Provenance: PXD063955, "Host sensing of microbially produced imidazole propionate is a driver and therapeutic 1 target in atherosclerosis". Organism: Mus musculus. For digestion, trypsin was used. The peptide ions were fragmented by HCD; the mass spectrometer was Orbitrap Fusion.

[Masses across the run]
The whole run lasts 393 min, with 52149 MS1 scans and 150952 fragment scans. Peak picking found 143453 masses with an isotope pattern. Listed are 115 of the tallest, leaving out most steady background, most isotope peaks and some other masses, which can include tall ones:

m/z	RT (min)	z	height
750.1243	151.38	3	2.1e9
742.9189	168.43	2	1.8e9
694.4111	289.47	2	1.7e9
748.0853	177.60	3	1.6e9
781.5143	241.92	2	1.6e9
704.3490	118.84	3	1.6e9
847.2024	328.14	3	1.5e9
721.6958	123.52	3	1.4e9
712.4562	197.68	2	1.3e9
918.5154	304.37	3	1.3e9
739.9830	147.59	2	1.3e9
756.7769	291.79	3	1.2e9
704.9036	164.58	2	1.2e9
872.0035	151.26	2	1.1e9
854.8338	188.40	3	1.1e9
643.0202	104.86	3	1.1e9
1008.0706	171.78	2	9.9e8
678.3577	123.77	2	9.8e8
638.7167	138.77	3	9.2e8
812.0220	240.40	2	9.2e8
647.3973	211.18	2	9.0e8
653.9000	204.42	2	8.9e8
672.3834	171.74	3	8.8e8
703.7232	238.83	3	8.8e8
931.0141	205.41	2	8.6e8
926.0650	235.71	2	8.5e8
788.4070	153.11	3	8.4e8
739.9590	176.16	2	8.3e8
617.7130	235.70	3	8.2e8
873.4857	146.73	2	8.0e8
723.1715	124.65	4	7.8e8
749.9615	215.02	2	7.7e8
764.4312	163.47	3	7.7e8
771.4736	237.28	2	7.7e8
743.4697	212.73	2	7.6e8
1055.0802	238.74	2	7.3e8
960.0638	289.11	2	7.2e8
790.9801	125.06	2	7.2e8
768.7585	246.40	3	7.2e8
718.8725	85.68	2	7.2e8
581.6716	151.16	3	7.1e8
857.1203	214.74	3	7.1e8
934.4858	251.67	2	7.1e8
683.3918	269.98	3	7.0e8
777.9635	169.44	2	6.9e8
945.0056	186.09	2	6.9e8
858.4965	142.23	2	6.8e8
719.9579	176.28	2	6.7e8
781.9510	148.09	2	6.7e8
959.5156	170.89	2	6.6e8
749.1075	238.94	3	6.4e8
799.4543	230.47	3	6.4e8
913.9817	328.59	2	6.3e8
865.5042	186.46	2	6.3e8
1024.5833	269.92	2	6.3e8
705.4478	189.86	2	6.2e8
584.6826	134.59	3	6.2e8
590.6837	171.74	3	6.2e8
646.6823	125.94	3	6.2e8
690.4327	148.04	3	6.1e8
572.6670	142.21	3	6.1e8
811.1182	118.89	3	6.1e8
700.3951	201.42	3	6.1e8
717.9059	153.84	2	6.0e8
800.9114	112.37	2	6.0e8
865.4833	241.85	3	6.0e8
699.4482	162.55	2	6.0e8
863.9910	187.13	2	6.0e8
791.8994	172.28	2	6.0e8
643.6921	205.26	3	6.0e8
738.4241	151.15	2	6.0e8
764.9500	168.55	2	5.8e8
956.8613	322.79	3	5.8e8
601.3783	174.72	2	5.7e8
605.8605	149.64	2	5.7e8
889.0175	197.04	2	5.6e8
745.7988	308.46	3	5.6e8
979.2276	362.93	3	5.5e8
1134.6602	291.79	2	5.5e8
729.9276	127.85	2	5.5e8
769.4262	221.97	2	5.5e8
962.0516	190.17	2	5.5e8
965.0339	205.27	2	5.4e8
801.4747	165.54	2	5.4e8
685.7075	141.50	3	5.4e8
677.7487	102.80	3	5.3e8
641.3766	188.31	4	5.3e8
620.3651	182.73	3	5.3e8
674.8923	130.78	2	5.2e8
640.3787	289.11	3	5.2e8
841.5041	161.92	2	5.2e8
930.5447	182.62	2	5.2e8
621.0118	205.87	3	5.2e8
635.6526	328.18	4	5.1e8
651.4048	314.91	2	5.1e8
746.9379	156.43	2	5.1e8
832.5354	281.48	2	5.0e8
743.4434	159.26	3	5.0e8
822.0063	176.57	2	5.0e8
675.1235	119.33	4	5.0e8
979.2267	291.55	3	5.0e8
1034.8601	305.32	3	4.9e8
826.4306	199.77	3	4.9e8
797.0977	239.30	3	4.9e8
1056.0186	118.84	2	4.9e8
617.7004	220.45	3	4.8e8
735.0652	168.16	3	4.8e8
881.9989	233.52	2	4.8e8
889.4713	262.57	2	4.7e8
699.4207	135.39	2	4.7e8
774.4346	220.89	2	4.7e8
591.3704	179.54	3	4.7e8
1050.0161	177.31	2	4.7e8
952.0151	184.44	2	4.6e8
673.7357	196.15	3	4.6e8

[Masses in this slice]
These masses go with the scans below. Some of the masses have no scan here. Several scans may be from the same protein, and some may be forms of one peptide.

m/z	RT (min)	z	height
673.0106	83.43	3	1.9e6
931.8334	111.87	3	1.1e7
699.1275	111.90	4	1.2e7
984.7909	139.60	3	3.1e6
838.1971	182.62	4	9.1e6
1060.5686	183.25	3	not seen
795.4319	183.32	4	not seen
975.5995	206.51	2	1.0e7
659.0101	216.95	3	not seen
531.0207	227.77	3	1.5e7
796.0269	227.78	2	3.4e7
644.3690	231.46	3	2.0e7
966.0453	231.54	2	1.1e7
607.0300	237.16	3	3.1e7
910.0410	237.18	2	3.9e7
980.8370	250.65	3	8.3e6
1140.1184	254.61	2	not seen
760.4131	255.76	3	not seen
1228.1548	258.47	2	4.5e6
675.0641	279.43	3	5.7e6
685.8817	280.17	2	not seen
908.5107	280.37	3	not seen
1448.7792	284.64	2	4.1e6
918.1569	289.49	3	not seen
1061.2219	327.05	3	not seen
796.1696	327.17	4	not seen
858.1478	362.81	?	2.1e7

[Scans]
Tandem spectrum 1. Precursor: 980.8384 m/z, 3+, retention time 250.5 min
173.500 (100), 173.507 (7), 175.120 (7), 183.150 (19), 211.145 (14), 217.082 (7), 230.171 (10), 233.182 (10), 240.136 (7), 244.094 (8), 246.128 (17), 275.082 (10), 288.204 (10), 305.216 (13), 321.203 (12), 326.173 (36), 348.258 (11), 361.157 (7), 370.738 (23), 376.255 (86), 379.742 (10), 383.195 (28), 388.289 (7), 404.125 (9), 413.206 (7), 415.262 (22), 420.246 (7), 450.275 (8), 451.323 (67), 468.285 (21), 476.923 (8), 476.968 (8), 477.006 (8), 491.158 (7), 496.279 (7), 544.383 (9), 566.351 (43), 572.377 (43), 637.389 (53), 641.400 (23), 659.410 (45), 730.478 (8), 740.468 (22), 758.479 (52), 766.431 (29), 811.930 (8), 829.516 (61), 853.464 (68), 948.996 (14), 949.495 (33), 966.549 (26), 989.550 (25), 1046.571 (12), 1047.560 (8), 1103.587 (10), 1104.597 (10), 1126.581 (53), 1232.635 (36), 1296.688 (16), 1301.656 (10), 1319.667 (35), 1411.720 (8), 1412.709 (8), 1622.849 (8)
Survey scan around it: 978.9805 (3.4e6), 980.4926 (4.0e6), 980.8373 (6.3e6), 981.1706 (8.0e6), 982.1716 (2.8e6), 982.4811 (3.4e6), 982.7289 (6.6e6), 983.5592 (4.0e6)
Fragment ions:
ion	m/z
b1	376.255
y5	853.464
y1	451.323
b6	829.516
y7	1126.581
y3	637.389
b5	758.479
b4	659.410
b3	572.377
y2	566.351
int PLD	326.173
b10	1232.635
b11	1319.667
y4	766.431
int PLDG	383.195
y6	966.549
b7	989.550
b4-H2O	641.400
b5-H2O	740.468
int PL-CO	183.150
y9	1296.688
int PL	211.145
tag ion	305.216
b8	1046.571
a1	348.258
b9 isotope	1104.597
b9	1103.587
b11-H2O	1301.656
int C[Carbamidomethyl]GG	275.082
a3	544.383
int C[Carbamidomethyl]GGE	404.125
int GGE	244.094
y10	1411.720
int SPLD	413.206
int PLDGI	496.279
int ES	217.082
int C[Carbamidomethyl]LS	361.157
Ranking:
1. [TMTpro]-APVSVAC[Carbamidomethyl]GGESPLDGIC[Carbamidomethyl]LSEADK[TMTpro]: 99%
From: Transforming acidic coiled-coil-containing protein 1 (Tacc1, Q6Y685)

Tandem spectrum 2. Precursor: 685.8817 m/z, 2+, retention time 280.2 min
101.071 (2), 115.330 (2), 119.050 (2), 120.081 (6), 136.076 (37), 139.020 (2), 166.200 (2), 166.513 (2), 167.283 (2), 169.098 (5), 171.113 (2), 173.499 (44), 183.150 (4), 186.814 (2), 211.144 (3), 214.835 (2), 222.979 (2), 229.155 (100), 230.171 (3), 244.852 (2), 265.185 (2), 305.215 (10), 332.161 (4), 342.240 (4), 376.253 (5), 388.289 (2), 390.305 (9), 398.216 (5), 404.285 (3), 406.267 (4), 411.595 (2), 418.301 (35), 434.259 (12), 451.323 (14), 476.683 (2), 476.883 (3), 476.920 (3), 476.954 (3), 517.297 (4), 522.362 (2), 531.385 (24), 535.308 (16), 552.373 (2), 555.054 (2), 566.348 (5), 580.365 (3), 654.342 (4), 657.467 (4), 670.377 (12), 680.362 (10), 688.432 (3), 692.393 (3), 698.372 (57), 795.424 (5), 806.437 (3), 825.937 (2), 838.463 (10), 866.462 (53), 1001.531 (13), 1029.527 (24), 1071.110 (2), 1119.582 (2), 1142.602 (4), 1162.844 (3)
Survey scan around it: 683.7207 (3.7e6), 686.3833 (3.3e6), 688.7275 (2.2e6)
Fragment ions:
ion	m/z
y2	229.155
b3	698.372
b5	866.462
Imm-Y	136.076
b6	1029.527
b2	535.308
a6	1001.531
b1	434.259
a3	670.377
b3-H2O	680.362
tag ion	305.215
a5	838.463
b4	795.424
int PA	169.098
y3	342.240
b7	1142.602
int YPA	332.161
b2-H2O	517.297
a1	406.267
y2-H2O	211.144
Ranking:
1. [TMTpro]-ETYPAYLPL: 99%
From: Tripeptidyl-peptidase 2 (Tpp2, Q64514)

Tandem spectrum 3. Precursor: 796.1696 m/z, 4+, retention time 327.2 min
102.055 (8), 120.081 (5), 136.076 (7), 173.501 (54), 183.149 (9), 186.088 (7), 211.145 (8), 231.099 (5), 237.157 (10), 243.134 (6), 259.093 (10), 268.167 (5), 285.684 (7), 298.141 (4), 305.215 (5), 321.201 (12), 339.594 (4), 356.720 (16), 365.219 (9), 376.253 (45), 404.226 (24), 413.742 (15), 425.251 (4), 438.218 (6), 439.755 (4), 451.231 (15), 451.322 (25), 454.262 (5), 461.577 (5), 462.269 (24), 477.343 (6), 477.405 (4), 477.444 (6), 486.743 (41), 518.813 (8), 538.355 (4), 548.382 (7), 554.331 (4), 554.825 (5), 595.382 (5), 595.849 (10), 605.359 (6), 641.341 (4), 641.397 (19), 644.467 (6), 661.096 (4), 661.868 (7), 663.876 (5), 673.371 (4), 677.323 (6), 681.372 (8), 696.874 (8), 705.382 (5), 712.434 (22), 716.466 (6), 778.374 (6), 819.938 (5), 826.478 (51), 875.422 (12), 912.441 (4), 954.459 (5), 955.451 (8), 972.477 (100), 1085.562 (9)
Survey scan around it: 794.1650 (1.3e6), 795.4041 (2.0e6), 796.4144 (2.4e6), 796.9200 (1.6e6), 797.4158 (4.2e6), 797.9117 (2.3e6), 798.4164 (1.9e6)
Fragment ions:
ion	m/z
y10	972.477
b6	826.478
b1	376.253
y10^2+	486.743
y4	404.226
b5	712.434
b4	641.397
int PPAAN	451.231
y9	875.422
int EE	259.093
int PL-CO	183.149
y11	1085.562
int PL	211.145
Imm-E	102.055
y10-NH3	955.451
int AN	186.088
y7	677.323
int EL	243.134
y8	778.374
y9^2+	438.218
y10-H2O	954.459
tag ion	305.215
int EE-CO	231.099
Ranking:
1. [TMTpro]-APPAANPLATMSVELEEALPPTSADGTAR: 90%
From: H1.10 linker histone (H1f10, A0A991ENW0)

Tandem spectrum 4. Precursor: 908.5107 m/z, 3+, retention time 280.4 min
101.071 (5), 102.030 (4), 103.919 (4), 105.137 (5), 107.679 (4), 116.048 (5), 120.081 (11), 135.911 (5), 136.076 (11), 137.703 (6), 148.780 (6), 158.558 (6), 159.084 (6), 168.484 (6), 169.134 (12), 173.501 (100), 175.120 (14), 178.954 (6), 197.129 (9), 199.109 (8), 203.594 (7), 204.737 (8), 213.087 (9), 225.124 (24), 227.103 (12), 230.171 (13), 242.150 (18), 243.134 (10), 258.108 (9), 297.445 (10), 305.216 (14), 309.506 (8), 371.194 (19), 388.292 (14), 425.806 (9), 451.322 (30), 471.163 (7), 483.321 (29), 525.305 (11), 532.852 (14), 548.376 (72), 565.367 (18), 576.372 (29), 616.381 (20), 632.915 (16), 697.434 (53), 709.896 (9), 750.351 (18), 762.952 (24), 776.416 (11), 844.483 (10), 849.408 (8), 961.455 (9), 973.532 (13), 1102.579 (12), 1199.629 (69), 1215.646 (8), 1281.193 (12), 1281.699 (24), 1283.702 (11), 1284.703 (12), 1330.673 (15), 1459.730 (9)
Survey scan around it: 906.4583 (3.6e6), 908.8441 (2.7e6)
Fragment ions:
ion	m/z
y10	1199.629
b7^2+	697.434
b5^2+	576.372
b3^2+	483.321
b8^2+	762.952
y5	616.381
b6^2+	632.915
y11	1330.673
b4^2+	532.852
y1	175.120
tag ion	305.216
y8	973.532
y9	1102.579
y7	844.483
b2^2+	425.806
y12	1459.730
Imm-Q	101.071
Ranking:
1. [TMTpro]-K[TMTpro]LDVSIEMPEELDISQLR: 99%
From: Ubiquitin carboxyl-terminal hydrolase 5 (Usp5, P56399)

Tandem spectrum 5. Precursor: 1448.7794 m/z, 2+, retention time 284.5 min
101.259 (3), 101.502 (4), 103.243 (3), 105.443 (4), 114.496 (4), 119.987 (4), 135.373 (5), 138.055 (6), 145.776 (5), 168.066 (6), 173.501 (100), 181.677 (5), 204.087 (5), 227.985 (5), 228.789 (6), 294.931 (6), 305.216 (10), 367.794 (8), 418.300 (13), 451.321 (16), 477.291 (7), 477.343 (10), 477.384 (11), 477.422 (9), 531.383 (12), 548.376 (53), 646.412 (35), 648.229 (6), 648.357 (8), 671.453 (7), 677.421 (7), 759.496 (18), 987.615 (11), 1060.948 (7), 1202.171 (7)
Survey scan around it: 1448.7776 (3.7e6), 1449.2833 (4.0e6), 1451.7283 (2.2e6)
Fragment ions:
ion	m/z
y2	548.376
b3	646.412
b4	759.496
y1	451.321
b1	418.300
b2	531.383
b6	987.615
tag ion	305.216
y3	677.421
Ranking:
1. [TMTpro]-IIDIIDTTGSGDVNTATEVEPK[TMTpro]: 90%
From: Tripeptidyl-peptidase 2 (Tpp2, Q64514)

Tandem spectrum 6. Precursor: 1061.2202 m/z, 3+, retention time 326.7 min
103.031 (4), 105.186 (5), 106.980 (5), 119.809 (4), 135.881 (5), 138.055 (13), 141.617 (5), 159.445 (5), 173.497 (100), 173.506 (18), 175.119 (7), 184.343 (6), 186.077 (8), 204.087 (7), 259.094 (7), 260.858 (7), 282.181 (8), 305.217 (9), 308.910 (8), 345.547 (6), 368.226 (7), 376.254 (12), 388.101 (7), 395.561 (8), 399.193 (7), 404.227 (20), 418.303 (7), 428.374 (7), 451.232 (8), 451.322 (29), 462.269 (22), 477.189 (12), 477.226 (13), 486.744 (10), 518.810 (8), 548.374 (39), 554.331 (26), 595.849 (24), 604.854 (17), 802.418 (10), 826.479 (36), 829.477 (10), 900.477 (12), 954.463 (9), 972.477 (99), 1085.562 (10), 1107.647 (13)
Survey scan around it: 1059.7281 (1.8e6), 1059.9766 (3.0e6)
The same neutral mass as scan 3, at another charge and at about the same time. Recurring here: scan 3's b1, b6, y4, y10, y10^2+ and y11.
Fragment ions:
ion	m/z
y10	972.477
b6	826.479
y4	404.227
b9	1107.647
b1	376.254
y11	1085.562
y10^2+	486.744
y10-H2O	954.463
tag ion	305.217
int PLA	282.181
int PPAAN	451.232
y1	175.119
Ranking:
1. [TMTpro]-APPAANPLATMSVELEEALPPTSADGTAR: 90%
From: H1.10 linker histone (H1f10, A0A991ENW0)

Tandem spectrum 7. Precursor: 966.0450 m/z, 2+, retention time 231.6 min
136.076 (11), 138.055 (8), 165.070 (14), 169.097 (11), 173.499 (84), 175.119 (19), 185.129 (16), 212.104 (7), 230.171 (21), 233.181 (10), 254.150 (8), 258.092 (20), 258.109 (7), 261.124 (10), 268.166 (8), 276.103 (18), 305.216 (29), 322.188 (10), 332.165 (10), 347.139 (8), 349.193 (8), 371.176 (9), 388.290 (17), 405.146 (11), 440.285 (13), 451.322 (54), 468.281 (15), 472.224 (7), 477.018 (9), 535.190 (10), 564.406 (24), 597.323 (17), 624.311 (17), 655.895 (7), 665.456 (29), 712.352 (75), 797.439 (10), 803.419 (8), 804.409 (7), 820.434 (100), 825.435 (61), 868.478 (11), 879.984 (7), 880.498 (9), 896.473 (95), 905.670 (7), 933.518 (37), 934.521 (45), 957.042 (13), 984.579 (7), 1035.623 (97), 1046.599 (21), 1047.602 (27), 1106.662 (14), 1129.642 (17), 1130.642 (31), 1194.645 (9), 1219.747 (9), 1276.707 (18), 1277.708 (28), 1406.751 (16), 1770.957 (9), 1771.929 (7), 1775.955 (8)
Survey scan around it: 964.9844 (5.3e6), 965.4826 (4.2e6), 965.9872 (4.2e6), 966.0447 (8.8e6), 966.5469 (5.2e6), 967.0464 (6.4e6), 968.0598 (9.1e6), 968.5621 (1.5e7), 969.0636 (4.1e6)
Fragment ions:
ion	m/z
y6	1035.623
b5	896.473
b3	712.352
b4	825.435
y1	451.322
y3	665.456
tag ion	305.216
y2	564.406
b2	597.323
b1	468.281
y7	1106.662
parent-H2O^2+	957.042
a1	440.285
a5	868.478
Imm-Y	136.076
a4	797.439
y8	1219.747
int PC[Carbamidomethyl]I	371.176
int PC[Carbamidomethyl]IT	472.224
Ranking:
1. [TMTpro]-YEDLAPC[Carbamidomethyl]ITLK[TMTpro]: 99%
From: Tripeptidyl-peptidase 2 (Tpp2, Q64514)

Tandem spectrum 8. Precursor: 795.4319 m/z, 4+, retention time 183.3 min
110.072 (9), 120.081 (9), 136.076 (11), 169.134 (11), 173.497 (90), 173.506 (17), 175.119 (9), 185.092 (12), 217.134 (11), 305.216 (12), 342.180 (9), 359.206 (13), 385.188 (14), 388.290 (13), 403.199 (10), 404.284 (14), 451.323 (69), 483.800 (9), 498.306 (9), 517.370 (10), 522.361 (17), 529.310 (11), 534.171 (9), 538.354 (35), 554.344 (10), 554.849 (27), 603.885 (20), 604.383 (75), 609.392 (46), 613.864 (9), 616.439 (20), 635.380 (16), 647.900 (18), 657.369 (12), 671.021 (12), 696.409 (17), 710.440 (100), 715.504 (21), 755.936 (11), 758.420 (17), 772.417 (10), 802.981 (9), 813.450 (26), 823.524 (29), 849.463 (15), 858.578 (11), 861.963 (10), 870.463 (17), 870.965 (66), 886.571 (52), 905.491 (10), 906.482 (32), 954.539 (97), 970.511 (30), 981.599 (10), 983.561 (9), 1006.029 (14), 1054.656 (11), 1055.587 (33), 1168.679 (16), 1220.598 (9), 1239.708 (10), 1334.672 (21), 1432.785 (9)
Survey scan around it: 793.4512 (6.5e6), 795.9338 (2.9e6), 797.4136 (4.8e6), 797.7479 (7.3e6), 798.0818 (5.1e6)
Fragment ions:
ion	m/z
y9	954.539
b5^2+	604.383
b10^2+	870.965
y10	1055.587
b11^2+	906.482
b12^2+	970.511
b4^2+	554.849
b9^2+	813.450
b6^2+	647.900
y7	758.420
y11	1168.679
b13^2+	1006.029
y3	359.206
tag ion	305.216
y6	657.369
y5	529.310
b8^2+	755.936
b10-H2O^2+	861.963
y12	1239.708
y1	175.119
b3^2+	498.306
y3-NH3	342.180
Ranking:
1. [TMTpro]-K[TMTpro]EELVSSEDDAQALTPVTQGLPSR: 99%
From: E3 ubiquitin-protein ligase BRE1B (Rnf40, Q3U319)

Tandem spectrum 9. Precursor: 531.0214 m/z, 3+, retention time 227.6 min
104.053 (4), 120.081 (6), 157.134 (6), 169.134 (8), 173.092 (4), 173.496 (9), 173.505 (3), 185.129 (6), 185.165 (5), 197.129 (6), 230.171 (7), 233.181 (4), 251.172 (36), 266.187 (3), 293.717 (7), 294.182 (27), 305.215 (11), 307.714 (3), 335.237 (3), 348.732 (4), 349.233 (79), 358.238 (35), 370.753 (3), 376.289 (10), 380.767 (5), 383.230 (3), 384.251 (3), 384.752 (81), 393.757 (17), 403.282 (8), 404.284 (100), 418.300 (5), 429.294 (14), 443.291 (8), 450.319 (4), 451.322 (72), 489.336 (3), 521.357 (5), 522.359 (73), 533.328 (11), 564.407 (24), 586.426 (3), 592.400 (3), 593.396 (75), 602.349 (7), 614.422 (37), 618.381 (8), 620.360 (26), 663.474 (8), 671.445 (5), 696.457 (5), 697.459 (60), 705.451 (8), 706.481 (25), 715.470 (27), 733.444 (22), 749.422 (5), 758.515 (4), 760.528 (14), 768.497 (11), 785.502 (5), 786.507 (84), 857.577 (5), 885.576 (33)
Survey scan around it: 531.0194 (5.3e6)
Fragment ions:
ion	m/z
b1	404.284
b5	786.507
y3	593.396
y2	522.359
y1	451.322
b4-H2O	697.459
b3	614.422
b6	885.576
b4	715.470
y4	706.481
b5-H2O	768.497
tag ion	305.215
a1	376.289
y5^2+	403.282
int IA-CO	157.134
int IA	185.129
a6	857.577
a5	758.515
int TA	173.092
int PITA	383.230
a3	586.426
Ranking:
1. [TMTpro]-VPITAVIAAK[TMTpro]: 99%
From: Tripeptidyl-peptidase 2 (Tpp2, Q64514)

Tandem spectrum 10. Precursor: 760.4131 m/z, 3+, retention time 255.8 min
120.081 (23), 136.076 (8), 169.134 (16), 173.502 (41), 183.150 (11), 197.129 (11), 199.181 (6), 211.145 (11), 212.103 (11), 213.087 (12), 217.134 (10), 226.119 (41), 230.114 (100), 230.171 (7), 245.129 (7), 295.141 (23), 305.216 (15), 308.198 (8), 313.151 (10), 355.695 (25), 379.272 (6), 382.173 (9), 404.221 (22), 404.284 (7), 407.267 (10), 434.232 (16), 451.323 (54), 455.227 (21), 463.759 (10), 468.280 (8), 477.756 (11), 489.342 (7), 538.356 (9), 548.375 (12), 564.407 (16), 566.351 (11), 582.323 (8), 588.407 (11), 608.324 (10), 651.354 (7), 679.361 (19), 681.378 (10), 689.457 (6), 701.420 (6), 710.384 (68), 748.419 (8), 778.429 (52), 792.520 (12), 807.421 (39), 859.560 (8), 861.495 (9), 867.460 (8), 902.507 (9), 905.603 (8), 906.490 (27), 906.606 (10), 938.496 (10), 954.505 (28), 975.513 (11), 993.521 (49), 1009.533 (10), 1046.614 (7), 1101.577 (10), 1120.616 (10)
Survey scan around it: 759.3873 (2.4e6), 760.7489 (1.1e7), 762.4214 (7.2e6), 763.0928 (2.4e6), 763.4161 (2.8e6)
Fragment ions:
ion	m/z
b3	710.384
y1	451.323
y4	778.429
b5	954.505
y13^2+	906.490
Imm-F	120.081
tag ion	305.216
y2	566.351
y3	681.378
b6	1101.577
Imm-Y	136.076
b1	468.280
b2	582.323
Ranking:
1. [TMTpro]-YNQPFFVTSLPDDK[TMTpro]: 99%
From: Tripeptidyl-peptidase 2 (Tpp2, Q64514)

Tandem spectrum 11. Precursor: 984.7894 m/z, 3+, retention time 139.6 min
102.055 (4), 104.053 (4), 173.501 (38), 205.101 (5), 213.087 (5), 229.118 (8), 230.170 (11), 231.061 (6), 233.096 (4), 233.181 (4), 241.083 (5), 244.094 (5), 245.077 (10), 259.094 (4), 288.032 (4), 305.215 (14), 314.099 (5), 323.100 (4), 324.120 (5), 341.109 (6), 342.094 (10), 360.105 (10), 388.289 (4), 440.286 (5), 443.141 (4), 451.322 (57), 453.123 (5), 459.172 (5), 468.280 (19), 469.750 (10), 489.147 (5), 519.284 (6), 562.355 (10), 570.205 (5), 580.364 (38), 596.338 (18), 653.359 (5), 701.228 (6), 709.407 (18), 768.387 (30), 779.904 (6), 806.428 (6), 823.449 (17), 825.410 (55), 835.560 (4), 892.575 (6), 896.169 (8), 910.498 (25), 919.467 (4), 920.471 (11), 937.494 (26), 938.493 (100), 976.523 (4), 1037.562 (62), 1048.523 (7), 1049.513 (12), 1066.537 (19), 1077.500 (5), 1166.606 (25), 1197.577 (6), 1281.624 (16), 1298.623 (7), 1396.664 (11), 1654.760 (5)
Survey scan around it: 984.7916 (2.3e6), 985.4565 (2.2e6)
Fragment ions:
ion	m/z
b6	938.493
b7	1037.562
y1	451.322
b5	825.410
y2	580.364
b4	768.387
y5	937.494
a6	910.498
b8	1166.606
b1	468.280
y6	1066.537
y3	709.407
b2	596.338
y4	823.449
b9	1281.624
tag ion	305.215
y6-NH3	1049.513
b10	1396.664
int EDD	360.105
int EDD-H2O	342.094
y2-H2O	562.355
int ED	245.077
int VE	229.118
y6-H2O	1048.523
y8	1298.623
int DD	231.061
y4-NH3	806.428
y7	1197.577
b12	1654.760
a1	440.286
int EDDE	489.147
int EE-H2O	241.083
int VEDD	459.172
b3	653.359
int EN	244.094
int TM-CO	205.101
int TM	233.096
int EE	259.094
Imm-M	104.053
Imm-E	102.055
Ranking:
1. [TMTpro]-YQGDGIVEDDEETMENNEEK[TMTpro]: 99%
From: Bcl-2-associated transcription factor 1 (Bclaf1, Q8K019)

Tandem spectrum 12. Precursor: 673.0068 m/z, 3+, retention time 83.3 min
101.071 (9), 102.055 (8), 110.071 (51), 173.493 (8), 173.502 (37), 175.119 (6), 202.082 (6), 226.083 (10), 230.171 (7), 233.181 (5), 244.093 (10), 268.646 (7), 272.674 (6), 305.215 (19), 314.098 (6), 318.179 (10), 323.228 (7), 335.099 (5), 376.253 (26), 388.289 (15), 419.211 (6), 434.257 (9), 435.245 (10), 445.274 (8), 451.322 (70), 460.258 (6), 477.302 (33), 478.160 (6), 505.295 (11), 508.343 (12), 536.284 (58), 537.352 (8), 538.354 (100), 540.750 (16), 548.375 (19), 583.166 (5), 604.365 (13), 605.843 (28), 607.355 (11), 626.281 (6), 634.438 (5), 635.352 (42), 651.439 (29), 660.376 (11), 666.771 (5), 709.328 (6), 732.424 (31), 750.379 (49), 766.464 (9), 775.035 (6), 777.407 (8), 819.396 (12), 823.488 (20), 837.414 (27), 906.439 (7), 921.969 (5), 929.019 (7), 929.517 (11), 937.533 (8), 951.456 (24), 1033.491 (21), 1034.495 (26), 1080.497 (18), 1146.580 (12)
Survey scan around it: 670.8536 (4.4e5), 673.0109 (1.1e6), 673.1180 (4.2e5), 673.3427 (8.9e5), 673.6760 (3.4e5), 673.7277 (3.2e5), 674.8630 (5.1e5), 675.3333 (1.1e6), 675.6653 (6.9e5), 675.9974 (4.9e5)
Fragment ions:
ion	m/z
y2	538.354
y1	451.322
b2	536.284
b4	750.379
b3	635.352
y3	651.439
b5	837.414
b1	376.253
b6	951.456
y5	823.488
tag ion	305.215
b7	1080.497
b5-H2O	819.396
a3	607.355
int NE	244.093
int NE-H2O	226.083
y4	766.464
y6	937.533
Imm-E	102.055
int SN	202.082
Ranking:
1. [TMTpro]-AC[Carbamidomethyl]VDSNENGDLSK[TMTpro]: 90%
From: Tripeptidyl-peptidase 2 (Tpp2, Q64514)

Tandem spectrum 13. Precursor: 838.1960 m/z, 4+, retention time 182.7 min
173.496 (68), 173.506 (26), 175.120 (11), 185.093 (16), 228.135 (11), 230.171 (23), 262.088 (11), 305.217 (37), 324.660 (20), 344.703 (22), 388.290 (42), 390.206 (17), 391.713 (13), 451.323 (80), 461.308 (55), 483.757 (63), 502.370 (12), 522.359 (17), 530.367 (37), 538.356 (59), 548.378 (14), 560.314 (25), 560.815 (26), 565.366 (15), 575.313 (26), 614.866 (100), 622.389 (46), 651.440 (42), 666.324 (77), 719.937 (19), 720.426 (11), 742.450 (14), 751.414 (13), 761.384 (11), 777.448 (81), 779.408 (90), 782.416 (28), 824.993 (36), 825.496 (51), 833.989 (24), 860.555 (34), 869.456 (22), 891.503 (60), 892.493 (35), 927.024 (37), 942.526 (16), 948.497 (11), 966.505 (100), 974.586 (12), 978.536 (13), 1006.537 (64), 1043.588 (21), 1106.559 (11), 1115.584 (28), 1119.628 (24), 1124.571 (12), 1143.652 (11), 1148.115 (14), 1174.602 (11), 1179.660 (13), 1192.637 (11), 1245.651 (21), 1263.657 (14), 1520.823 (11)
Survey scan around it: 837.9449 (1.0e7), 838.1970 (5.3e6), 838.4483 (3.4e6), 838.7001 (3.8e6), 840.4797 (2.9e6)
Fragment ions:
ion	m/z
b5^2+	614.866
b8^2+	777.448
y1	451.323
b10^2+	891.503
y2	538.356
b9-H2O^2+ isotope	825.496
y3	651.440
tag ion	305.217
b11^2+	927.024
b9-H2O^2+	824.993
y6-H2O	860.555
b9^2+	833.989
b7^2+	719.937
int GAV	228.135
Ranking:
1. [TMTpro]-K[TMTpro]YEAQPLDLDAC[Carbamidomethyl]SQDEGAVISK[TMTpro]: 90%
From: Transforming acidic coiled-coil-containing protein 1 (Tacc1, Q6Y685)
Likely also present: [TMTpro]-GGSC[Carbamidomethyl]LLNIPK[TMTpro]PDEAYSAPSC[Carbamidomethyl]GNK[TMTpro]/4 at m/z 837.70, with y2 565.366, y3 622.389, b4 666.324, b5 779.408, y4 782.416, y5 869.456, b6 892.493, y6 966.505, b7 1006.537, b8 1119.628, y8 1124.571

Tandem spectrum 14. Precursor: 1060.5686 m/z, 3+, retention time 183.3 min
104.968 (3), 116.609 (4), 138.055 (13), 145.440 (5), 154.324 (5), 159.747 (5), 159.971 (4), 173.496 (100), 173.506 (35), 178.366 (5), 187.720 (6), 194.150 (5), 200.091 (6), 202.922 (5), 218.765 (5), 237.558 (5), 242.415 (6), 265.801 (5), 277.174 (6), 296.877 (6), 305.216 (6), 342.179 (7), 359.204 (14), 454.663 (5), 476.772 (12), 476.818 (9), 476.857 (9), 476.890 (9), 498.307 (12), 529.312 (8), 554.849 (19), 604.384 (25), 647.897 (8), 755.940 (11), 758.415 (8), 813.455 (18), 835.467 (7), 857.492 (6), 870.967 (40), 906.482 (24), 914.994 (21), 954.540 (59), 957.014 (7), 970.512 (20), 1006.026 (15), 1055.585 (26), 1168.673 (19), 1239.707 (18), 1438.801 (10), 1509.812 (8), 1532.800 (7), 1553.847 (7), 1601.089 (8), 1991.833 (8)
Fragment ions:
ion	m/z
y9	954.540
b10^2+	870.967
y10	1055.585
b5^2+	604.384
b11^2+	906.482
b12^2+	970.512
y11	1168.673
b4^2+	554.849
y12	1239.707
b9^2+	813.455
b13^2+	1006.026
y3	359.204
b3^2+	498.307
b8^2+	755.940
y14	1438.801
y7	758.415
b6^2+	647.897
y5	529.312
y3-NH3	342.179
y15	1553.847
y8	857.492
tag ion	305.216
Ranking:
1. [TMTpro]-K[TMTpro]EELVSSEDDAQALTPVTQGLPSR via the M+1 peak: 90%
From: E3 ubiquitin-protein ligase BRE1B (Rnf40, Q3U319)

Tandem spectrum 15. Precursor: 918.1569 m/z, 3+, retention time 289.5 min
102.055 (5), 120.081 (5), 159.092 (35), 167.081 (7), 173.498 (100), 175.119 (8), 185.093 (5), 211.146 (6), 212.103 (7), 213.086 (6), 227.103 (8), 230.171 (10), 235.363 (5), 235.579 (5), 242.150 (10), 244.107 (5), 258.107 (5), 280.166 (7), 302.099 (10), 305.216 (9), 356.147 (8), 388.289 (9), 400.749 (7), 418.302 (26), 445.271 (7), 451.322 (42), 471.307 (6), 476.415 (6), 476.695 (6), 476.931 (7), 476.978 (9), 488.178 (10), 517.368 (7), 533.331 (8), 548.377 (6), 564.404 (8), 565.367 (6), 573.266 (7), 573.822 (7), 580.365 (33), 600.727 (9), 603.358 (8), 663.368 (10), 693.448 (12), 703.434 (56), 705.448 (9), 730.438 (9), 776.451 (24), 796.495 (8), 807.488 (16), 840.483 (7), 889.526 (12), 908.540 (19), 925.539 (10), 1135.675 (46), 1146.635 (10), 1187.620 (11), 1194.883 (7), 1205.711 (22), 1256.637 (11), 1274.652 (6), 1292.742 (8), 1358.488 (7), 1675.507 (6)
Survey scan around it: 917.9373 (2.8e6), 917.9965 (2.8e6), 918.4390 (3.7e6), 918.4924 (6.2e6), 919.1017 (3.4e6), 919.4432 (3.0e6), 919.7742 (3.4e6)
Fragment ions:
ion	m/z
b4	703.434
y1	451.322
Imm-W	159.092
y2	580.365
b1	418.302
y8	1205.711
y5	908.540
y4	807.488
y3	693.448
b9-H2O	1256.637
b8	1187.620
tag ion	305.216
int PEE	356.147
y9	1292.742
y8^2+	603.358
b9	1274.652
Imm-E	102.055
Ranking:
1. [TMTpro]-ILGDPEEESWSPSLTNLEK[TMTpro]: 99%
From: Chromobox protein homolog 8 (Cbx8, Q9QXV1)

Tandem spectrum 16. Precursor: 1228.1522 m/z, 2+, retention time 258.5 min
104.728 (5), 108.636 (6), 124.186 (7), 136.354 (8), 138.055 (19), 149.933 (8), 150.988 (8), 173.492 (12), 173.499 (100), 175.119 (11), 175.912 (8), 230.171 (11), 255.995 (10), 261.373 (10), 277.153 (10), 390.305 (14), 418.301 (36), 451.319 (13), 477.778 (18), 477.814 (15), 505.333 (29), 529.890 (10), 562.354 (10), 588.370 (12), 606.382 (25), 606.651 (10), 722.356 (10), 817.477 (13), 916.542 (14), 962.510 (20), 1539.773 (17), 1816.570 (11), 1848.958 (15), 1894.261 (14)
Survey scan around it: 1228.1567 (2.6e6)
Fragment ions: no ion series assigned
Ranking: no peptide assigned

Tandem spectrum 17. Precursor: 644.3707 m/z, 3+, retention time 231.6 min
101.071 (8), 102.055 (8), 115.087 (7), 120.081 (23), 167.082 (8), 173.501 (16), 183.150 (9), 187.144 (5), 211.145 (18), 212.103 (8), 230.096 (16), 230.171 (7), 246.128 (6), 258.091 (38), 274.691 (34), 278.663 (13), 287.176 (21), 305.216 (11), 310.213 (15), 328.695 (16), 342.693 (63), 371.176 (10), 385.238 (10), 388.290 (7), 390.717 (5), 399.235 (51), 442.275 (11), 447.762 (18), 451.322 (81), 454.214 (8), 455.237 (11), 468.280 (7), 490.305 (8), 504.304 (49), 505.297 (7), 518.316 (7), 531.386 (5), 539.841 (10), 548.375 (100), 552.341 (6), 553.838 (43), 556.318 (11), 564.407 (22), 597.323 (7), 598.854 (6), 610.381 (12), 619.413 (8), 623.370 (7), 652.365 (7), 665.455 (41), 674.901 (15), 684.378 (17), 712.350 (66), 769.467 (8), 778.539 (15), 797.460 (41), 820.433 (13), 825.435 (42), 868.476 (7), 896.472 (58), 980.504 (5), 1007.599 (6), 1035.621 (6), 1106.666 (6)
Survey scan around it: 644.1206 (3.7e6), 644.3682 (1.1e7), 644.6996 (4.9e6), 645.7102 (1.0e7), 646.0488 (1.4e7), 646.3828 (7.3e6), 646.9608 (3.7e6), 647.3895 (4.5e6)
Same neutral mass as scan 7, in a different charge state and at about the same time. Shared peaks include that scan's b3, b4, b5, y1, y2, y3, y6 and y7.
Fragment ions:
ion	m/z
y1	451.322
b3	712.350
b5	896.472
y7^2+	553.838
b4	825.435
y3	665.455
y2	564.407
y4	778.539
y8^2+	610.381
tag ion	305.216
int PC[Carbamidomethyl]I	371.176
Imm-E	102.055
b1	468.280
y6^2+	518.316
b2	597.323
a5	868.476
y7	1106.666
y6	1035.621
Ranking:
1. [TMTpro]-YEDLAPC[Carbamidomethyl]ITLK[TMTpro]: 90%
From: Tripeptidyl-peptidase 2 (Tpp2, Q64514)

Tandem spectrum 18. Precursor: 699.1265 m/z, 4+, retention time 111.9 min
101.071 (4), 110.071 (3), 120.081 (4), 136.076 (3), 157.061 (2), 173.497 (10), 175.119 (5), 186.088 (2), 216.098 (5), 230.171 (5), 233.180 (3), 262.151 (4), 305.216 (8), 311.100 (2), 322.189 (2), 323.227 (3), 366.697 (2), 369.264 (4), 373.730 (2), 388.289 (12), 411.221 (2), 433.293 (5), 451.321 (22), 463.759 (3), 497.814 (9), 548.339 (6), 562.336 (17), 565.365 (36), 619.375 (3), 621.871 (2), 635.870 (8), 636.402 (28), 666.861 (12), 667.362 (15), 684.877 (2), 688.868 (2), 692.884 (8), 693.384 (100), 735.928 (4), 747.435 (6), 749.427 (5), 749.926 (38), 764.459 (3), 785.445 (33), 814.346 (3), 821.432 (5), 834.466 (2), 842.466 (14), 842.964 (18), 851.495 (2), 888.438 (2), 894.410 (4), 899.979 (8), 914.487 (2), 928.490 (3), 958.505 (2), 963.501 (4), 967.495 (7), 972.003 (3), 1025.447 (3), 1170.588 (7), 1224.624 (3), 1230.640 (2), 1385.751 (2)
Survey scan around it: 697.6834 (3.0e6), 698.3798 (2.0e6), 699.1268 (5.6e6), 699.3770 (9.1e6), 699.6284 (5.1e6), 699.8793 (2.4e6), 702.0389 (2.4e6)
Fragment ions:
ion	m/z
b6^2+	693.384
b7^2+	749.926
y2	565.365
b8^2+	785.445
y3	636.402
y1	451.321
b9^2+ isotope	842.964
b4^2+	562.336
b9^2+	842.466
b3^2+	497.814
tag ion	305.216
b10^2+	899.979
b5^2+	635.870
y2-NH3	548.339
y4-NH3	747.435
int SQ	216.098
b2^2+	433.293
Imm-F	120.081
b12-NH3^2+	963.501
Imm-Q	101.071
b1^2+	369.264
y4	764.459
y9	1224.624
y3-NH3	619.375
b11^2+	928.490
b12^2+	972.003
y5	851.495
int AN	186.088
y5-NH3	834.466
b6	1385.751
b6-NH3^2+	684.877
Ranking:
1. [TMTpro]-K[TMTpro]QEEFDIANN[Deamidated]GSSQANK[TMTpro]: 85%
2. [TMTpro]-K[TMTpro]QEEFDIAN[Deamidated]NGSSQANK[TMTpro]: 10%
The peaks do not settle the modification site.
From: Tripeptidyl-peptidase 2 (Tpp2, Q64514)

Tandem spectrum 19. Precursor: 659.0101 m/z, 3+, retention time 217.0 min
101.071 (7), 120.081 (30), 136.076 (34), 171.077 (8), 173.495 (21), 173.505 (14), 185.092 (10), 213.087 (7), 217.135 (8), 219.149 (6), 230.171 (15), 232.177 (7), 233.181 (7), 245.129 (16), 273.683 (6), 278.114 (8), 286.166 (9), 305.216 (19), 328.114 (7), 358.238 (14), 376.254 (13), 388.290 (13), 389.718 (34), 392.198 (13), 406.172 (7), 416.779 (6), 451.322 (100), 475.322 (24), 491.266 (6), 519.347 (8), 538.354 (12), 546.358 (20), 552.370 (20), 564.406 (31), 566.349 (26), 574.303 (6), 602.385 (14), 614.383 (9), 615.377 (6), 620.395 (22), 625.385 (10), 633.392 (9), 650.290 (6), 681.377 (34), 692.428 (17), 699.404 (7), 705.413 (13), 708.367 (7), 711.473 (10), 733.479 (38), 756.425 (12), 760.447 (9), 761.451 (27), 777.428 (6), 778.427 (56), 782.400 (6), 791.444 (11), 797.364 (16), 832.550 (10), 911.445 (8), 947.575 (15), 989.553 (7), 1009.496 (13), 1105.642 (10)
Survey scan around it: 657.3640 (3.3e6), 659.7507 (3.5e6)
Against scan 10, this peptide measures about 304.21 Da lighter. Shared peaks include that scan's y1, y2, y3 and y4. Moved by the same mass: scan 10's b2 to 278.114, b3 to 406.172, b5 to 650.290, b6 to 797.364.
Fragment ions:
ion	m/z
y1	451.322
y4	778.427
Imm-Y	136.076
y4^2+	389.718
y3	681.377
Imm-F	120.081
y2	566.349
tag ion	305.216
b6	797.364
int PFF	392.198
b2	278.114
Imm-Q	101.071
b3	406.172
int PDD	328.114
b5	650.290
int PFFV	491.266
Ranking:
1. YNQPFFVTSLPDDK[TMTpro]: 99%
From: Tripeptidyl-peptidase 2 (Tpp2, Q64514)

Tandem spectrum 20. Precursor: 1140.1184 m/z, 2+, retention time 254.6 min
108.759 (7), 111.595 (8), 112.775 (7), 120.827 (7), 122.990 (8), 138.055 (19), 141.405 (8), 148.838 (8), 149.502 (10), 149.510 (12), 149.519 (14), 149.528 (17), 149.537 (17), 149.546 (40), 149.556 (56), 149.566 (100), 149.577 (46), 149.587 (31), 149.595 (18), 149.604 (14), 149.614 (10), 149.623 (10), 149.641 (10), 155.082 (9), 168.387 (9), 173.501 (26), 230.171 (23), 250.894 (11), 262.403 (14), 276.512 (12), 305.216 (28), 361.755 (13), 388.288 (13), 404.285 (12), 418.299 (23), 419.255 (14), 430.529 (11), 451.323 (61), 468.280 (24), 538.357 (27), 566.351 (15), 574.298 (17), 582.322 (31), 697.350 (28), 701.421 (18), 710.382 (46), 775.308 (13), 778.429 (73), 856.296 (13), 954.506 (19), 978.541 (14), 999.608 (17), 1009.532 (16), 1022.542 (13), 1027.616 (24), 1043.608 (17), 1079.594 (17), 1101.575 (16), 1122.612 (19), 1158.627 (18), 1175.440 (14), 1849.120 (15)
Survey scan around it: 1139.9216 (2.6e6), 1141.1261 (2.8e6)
The same neutral mass as scan 10, at another charge. Shared peaks include that scan's b1, b2, b3, b5, b6, y1, y2 and y4.
Fragment ions:
ion	m/z
y4	778.429
y1	451.323
b3	710.382
b2	582.322
tag ion	305.216
b1	468.280
b5	954.506
y7	1079.594
b6	1101.575
y2	566.351
y6	978.541
Ranking:
1. [TMTpro]-YNQPFFVTSLPDDK[TMTpro]: 99%
From: Tripeptidyl-peptidase 2 (Tpp2, Q64514)

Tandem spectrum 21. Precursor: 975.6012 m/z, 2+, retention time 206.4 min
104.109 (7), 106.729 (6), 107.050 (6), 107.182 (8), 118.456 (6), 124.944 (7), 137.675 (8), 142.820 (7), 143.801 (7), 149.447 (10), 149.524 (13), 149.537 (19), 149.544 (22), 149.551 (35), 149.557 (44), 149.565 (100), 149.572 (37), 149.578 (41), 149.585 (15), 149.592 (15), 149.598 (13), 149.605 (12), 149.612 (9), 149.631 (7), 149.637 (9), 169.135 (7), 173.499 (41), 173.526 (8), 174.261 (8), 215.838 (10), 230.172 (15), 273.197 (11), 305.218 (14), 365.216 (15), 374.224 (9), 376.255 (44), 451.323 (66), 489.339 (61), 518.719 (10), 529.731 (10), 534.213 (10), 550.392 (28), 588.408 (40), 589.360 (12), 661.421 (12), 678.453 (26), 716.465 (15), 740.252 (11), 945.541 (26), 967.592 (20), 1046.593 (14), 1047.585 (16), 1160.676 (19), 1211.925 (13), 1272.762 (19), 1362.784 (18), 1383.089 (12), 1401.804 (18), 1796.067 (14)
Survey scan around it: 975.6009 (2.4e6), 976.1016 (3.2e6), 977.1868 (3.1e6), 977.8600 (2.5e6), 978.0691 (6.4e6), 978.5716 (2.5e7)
Fragment ions:
ion	m/z
y1	451.323
b2	489.339
b1	376.255
b3	588.408
y2	550.392
b6	945.541
y3	678.453
b9	1272.762
b4	716.465
tag ion	305.218
b7	1046.593
y3-NH3	661.421
Ranking:
1. [TMTpro]-ALVQNDTLLQVK[TMTpro]: 99%
From: H1.10 linker histone (H1f10, A0A991ENW0)

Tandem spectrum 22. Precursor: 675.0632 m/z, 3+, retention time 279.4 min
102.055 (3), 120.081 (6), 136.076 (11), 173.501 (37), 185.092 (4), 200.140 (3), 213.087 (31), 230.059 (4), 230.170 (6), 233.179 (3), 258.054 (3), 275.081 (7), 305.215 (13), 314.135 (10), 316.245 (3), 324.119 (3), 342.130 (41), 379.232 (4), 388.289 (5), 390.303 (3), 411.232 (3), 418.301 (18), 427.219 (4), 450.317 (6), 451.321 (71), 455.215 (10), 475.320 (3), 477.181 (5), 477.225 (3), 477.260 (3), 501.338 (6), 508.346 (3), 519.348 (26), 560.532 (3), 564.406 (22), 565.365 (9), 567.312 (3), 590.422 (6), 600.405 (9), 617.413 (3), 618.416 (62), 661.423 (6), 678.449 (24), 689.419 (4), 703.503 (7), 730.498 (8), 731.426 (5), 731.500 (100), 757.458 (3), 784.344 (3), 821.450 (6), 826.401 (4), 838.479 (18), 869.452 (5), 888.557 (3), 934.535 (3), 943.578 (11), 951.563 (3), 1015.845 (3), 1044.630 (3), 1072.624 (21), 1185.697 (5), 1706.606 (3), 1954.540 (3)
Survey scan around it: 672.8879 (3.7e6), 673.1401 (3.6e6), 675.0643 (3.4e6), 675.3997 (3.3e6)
Fragment ions:
ion	m/z
b4	731.500
y1	451.321
b3	618.416
int PDE	342.130
int PD	213.087
b2	519.348
y3	678.449
y2	564.406
b7	1072.624
y4	838.479
b1	418.301
tag ion	305.215
b6	943.578
int LPDE	455.215
b3-H2O	600.405
int C[Carbamidomethyl]N	275.081
a4	703.503
a3	590.422
b2-H2O	501.338
y3-NH3	661.423
y4-NH3	821.450
int PD-CO	185.092
a1	390.303
y5-NH3	934.535
int PDE-H2O	324.119
y5	951.563
y4-NH3^2+	411.232
Imm-E	102.055
a7	1044.630
Ranking:
1. [TMTpro]-LTVLPDELC[Carbamidomethyl]NLK[TMTpro]: 99%
From: Leucine-rich repeat-containing protein 57 (Lrrc57, Q9D1G5)

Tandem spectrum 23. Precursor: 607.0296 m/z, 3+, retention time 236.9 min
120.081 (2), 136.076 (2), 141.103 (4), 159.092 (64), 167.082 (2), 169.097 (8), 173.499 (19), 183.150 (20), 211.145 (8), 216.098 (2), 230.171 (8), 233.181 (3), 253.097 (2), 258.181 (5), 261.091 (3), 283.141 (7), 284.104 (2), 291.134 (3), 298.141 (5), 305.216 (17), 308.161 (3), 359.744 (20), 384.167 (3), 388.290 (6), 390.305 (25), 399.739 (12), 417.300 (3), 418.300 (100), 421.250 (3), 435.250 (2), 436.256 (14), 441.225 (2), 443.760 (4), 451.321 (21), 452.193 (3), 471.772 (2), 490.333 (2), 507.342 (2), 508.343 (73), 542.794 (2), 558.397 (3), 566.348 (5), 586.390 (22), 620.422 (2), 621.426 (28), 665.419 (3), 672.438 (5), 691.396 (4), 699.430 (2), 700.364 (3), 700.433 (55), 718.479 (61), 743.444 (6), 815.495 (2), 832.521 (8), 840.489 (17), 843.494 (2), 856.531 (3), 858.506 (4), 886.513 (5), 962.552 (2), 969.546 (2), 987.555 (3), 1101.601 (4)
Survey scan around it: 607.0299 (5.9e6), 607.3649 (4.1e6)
Fragment ions:
ion	m/z
b1	418.300
y2	508.343
Imm-W	159.092
y4	718.479
b4	700.433
y3	621.426
a1	390.305
b3	586.390
y1	451.321
y4^2+	359.744
int PL-CO	183.150
tag ion	305.216
int PL	211.145
y5	832.521
int PA	169.097
int PAN	283.141
b5	886.513
a4	672.438
int PA-CO	141.103
b7	1101.601
b6	987.555
a3	558.397
int TN	216.098
y5-NH3	815.495
b6-H2O	969.546
y2-H2O	490.333
Ranking:
1. [TMTpro]-IPANWTNPLGK[TMTpro]: 99%
From: Tripeptidyl-peptidase 2 (Tpp2, Q64514)
Likely also present: [TMTpro]-MPPLIPAEVDK[TMTpro]/3 at m/z 606.70, with y2 566.348, y3 665.419, b4 743.444, b5 856.531, y6 962.552

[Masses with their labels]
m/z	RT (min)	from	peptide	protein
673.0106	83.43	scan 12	[TMTpro]-AC[Carbamidomethyl]VDSNENGDLSK[TMTpro]	Tpp2
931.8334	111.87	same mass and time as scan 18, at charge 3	[TMTpro]-K[TMTpro]QEEFDIANN[Deamidated]GSSQANK[TMTpro] (site uncertain)	Tpp2
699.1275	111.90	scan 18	[TMTpro]-K[TMTpro]QEEFDIANN[Deamidated]GSSQANK[TMTpro] (site uncertain)	Tpp2
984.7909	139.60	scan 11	[TMTpro]-YQGDGIVEDDEETMENNEEK[TMTpro]	Bclaf1
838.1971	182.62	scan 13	[TMTpro]-K[TMTpro]YEAQPLDLDAC[Carbamidomethyl]SQDEGAVISK[TMTpro]	Tacc1
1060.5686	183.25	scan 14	[TMTpro]-K[TMTpro]EELVSSEDDAQALTPVTQGLPSR via the M+1 peak	Rnf40
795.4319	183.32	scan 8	[TMTpro]-K[TMTpro]EELVSSEDDAQALTPVTQGLPSR	Rnf40
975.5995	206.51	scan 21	[TMTpro]-ALVQNDTLLQVK[TMTpro]	H1f10
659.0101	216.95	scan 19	YNQPFFVTSLPDDK[TMTpro]	Tpp2
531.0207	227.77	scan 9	[TMTpro]-VPITAVIAAK[TMTpro]	Tpp2
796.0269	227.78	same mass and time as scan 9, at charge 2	[TMTpro]-VPITAVIAAK[TMTpro]	Tpp2
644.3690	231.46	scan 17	[TMTpro]-YEDLAPC[Carbamidomethyl]ITLK[TMTpro]	Tpp2
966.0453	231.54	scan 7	[TMTpro]-YEDLAPC[Carbamidomethyl]ITLK[TMTpro]	Tpp2
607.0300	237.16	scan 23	[TMTpro]-IPANWTNPLGK[TMTpro]	Tpp2
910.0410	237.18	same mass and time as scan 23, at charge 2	[TMTpro]-IPANWTNPLGK[TMTpro]	Tpp2
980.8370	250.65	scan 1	[TMTpro]-APVSVAC[Carbamidomethyl]GGESPLDGIC[Carbamidomethyl]LSEADK[TMTpro]	Tacc1
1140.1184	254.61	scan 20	[TMTpro]-YNQPFFVTSLPDDK[TMTpro]	Tpp2
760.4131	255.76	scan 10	[TMTpro]-YNQPFFVTSLPDDK[TMTpro]	Tpp2
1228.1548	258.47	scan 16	unknown	-
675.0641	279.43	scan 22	[TMTpro]-LTVLPDELC[Carbamidomethyl]NLK[TMTpro]	Lrrc57
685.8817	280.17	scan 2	[TMTpro]-ETYPAYLPL	Tpp2
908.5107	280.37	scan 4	[TMTpro]-K[TMTpro]LDVSIEMPEELDISQLR	Usp5
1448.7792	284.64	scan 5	[TMTpro]-IIDIIDTTGSGDVNTATEVEPK[TMTpro]	Tpp2
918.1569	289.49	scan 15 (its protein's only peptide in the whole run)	[TMTpro]-ILGDPEEESWSPSLTNLEK[TMTpro]	Cbx8 (rests on one peptide)
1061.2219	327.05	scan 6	[TMTpro]-APPAANPLATMSVELEEALPPTSADGTAR	H1f10
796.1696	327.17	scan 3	[TMTpro]-APPAANPLATMSVELEEALPPTSADGTAR	H1f10
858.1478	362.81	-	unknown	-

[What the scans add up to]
- Scans 1 and 13: 2 peptides of Transforming acidic coiled-coil-containing protein 1 (Tacc1, Q6Y685). These scans cover residues 468-489 and 550-572 of its 774 residues.
- Scans 2, 5, 7, 9, 10, 12, 17, 18, 19, 20 and 23: 8 peptides of Tripeptidyl-peptidase 2 (Tpp2, Q64514). These scans cover residues 64-85, 99-109, 152-168, 208-220, 629-638, 781-791, 945-958 and 1060-1068 of its 1262 residues.
- Scans 3, 6 and 21: 2 peptides of H1.10 linker histone (H1f10, A0A991ENW0). These scans cover residues 42-70 and 145-156 of its 239 residues.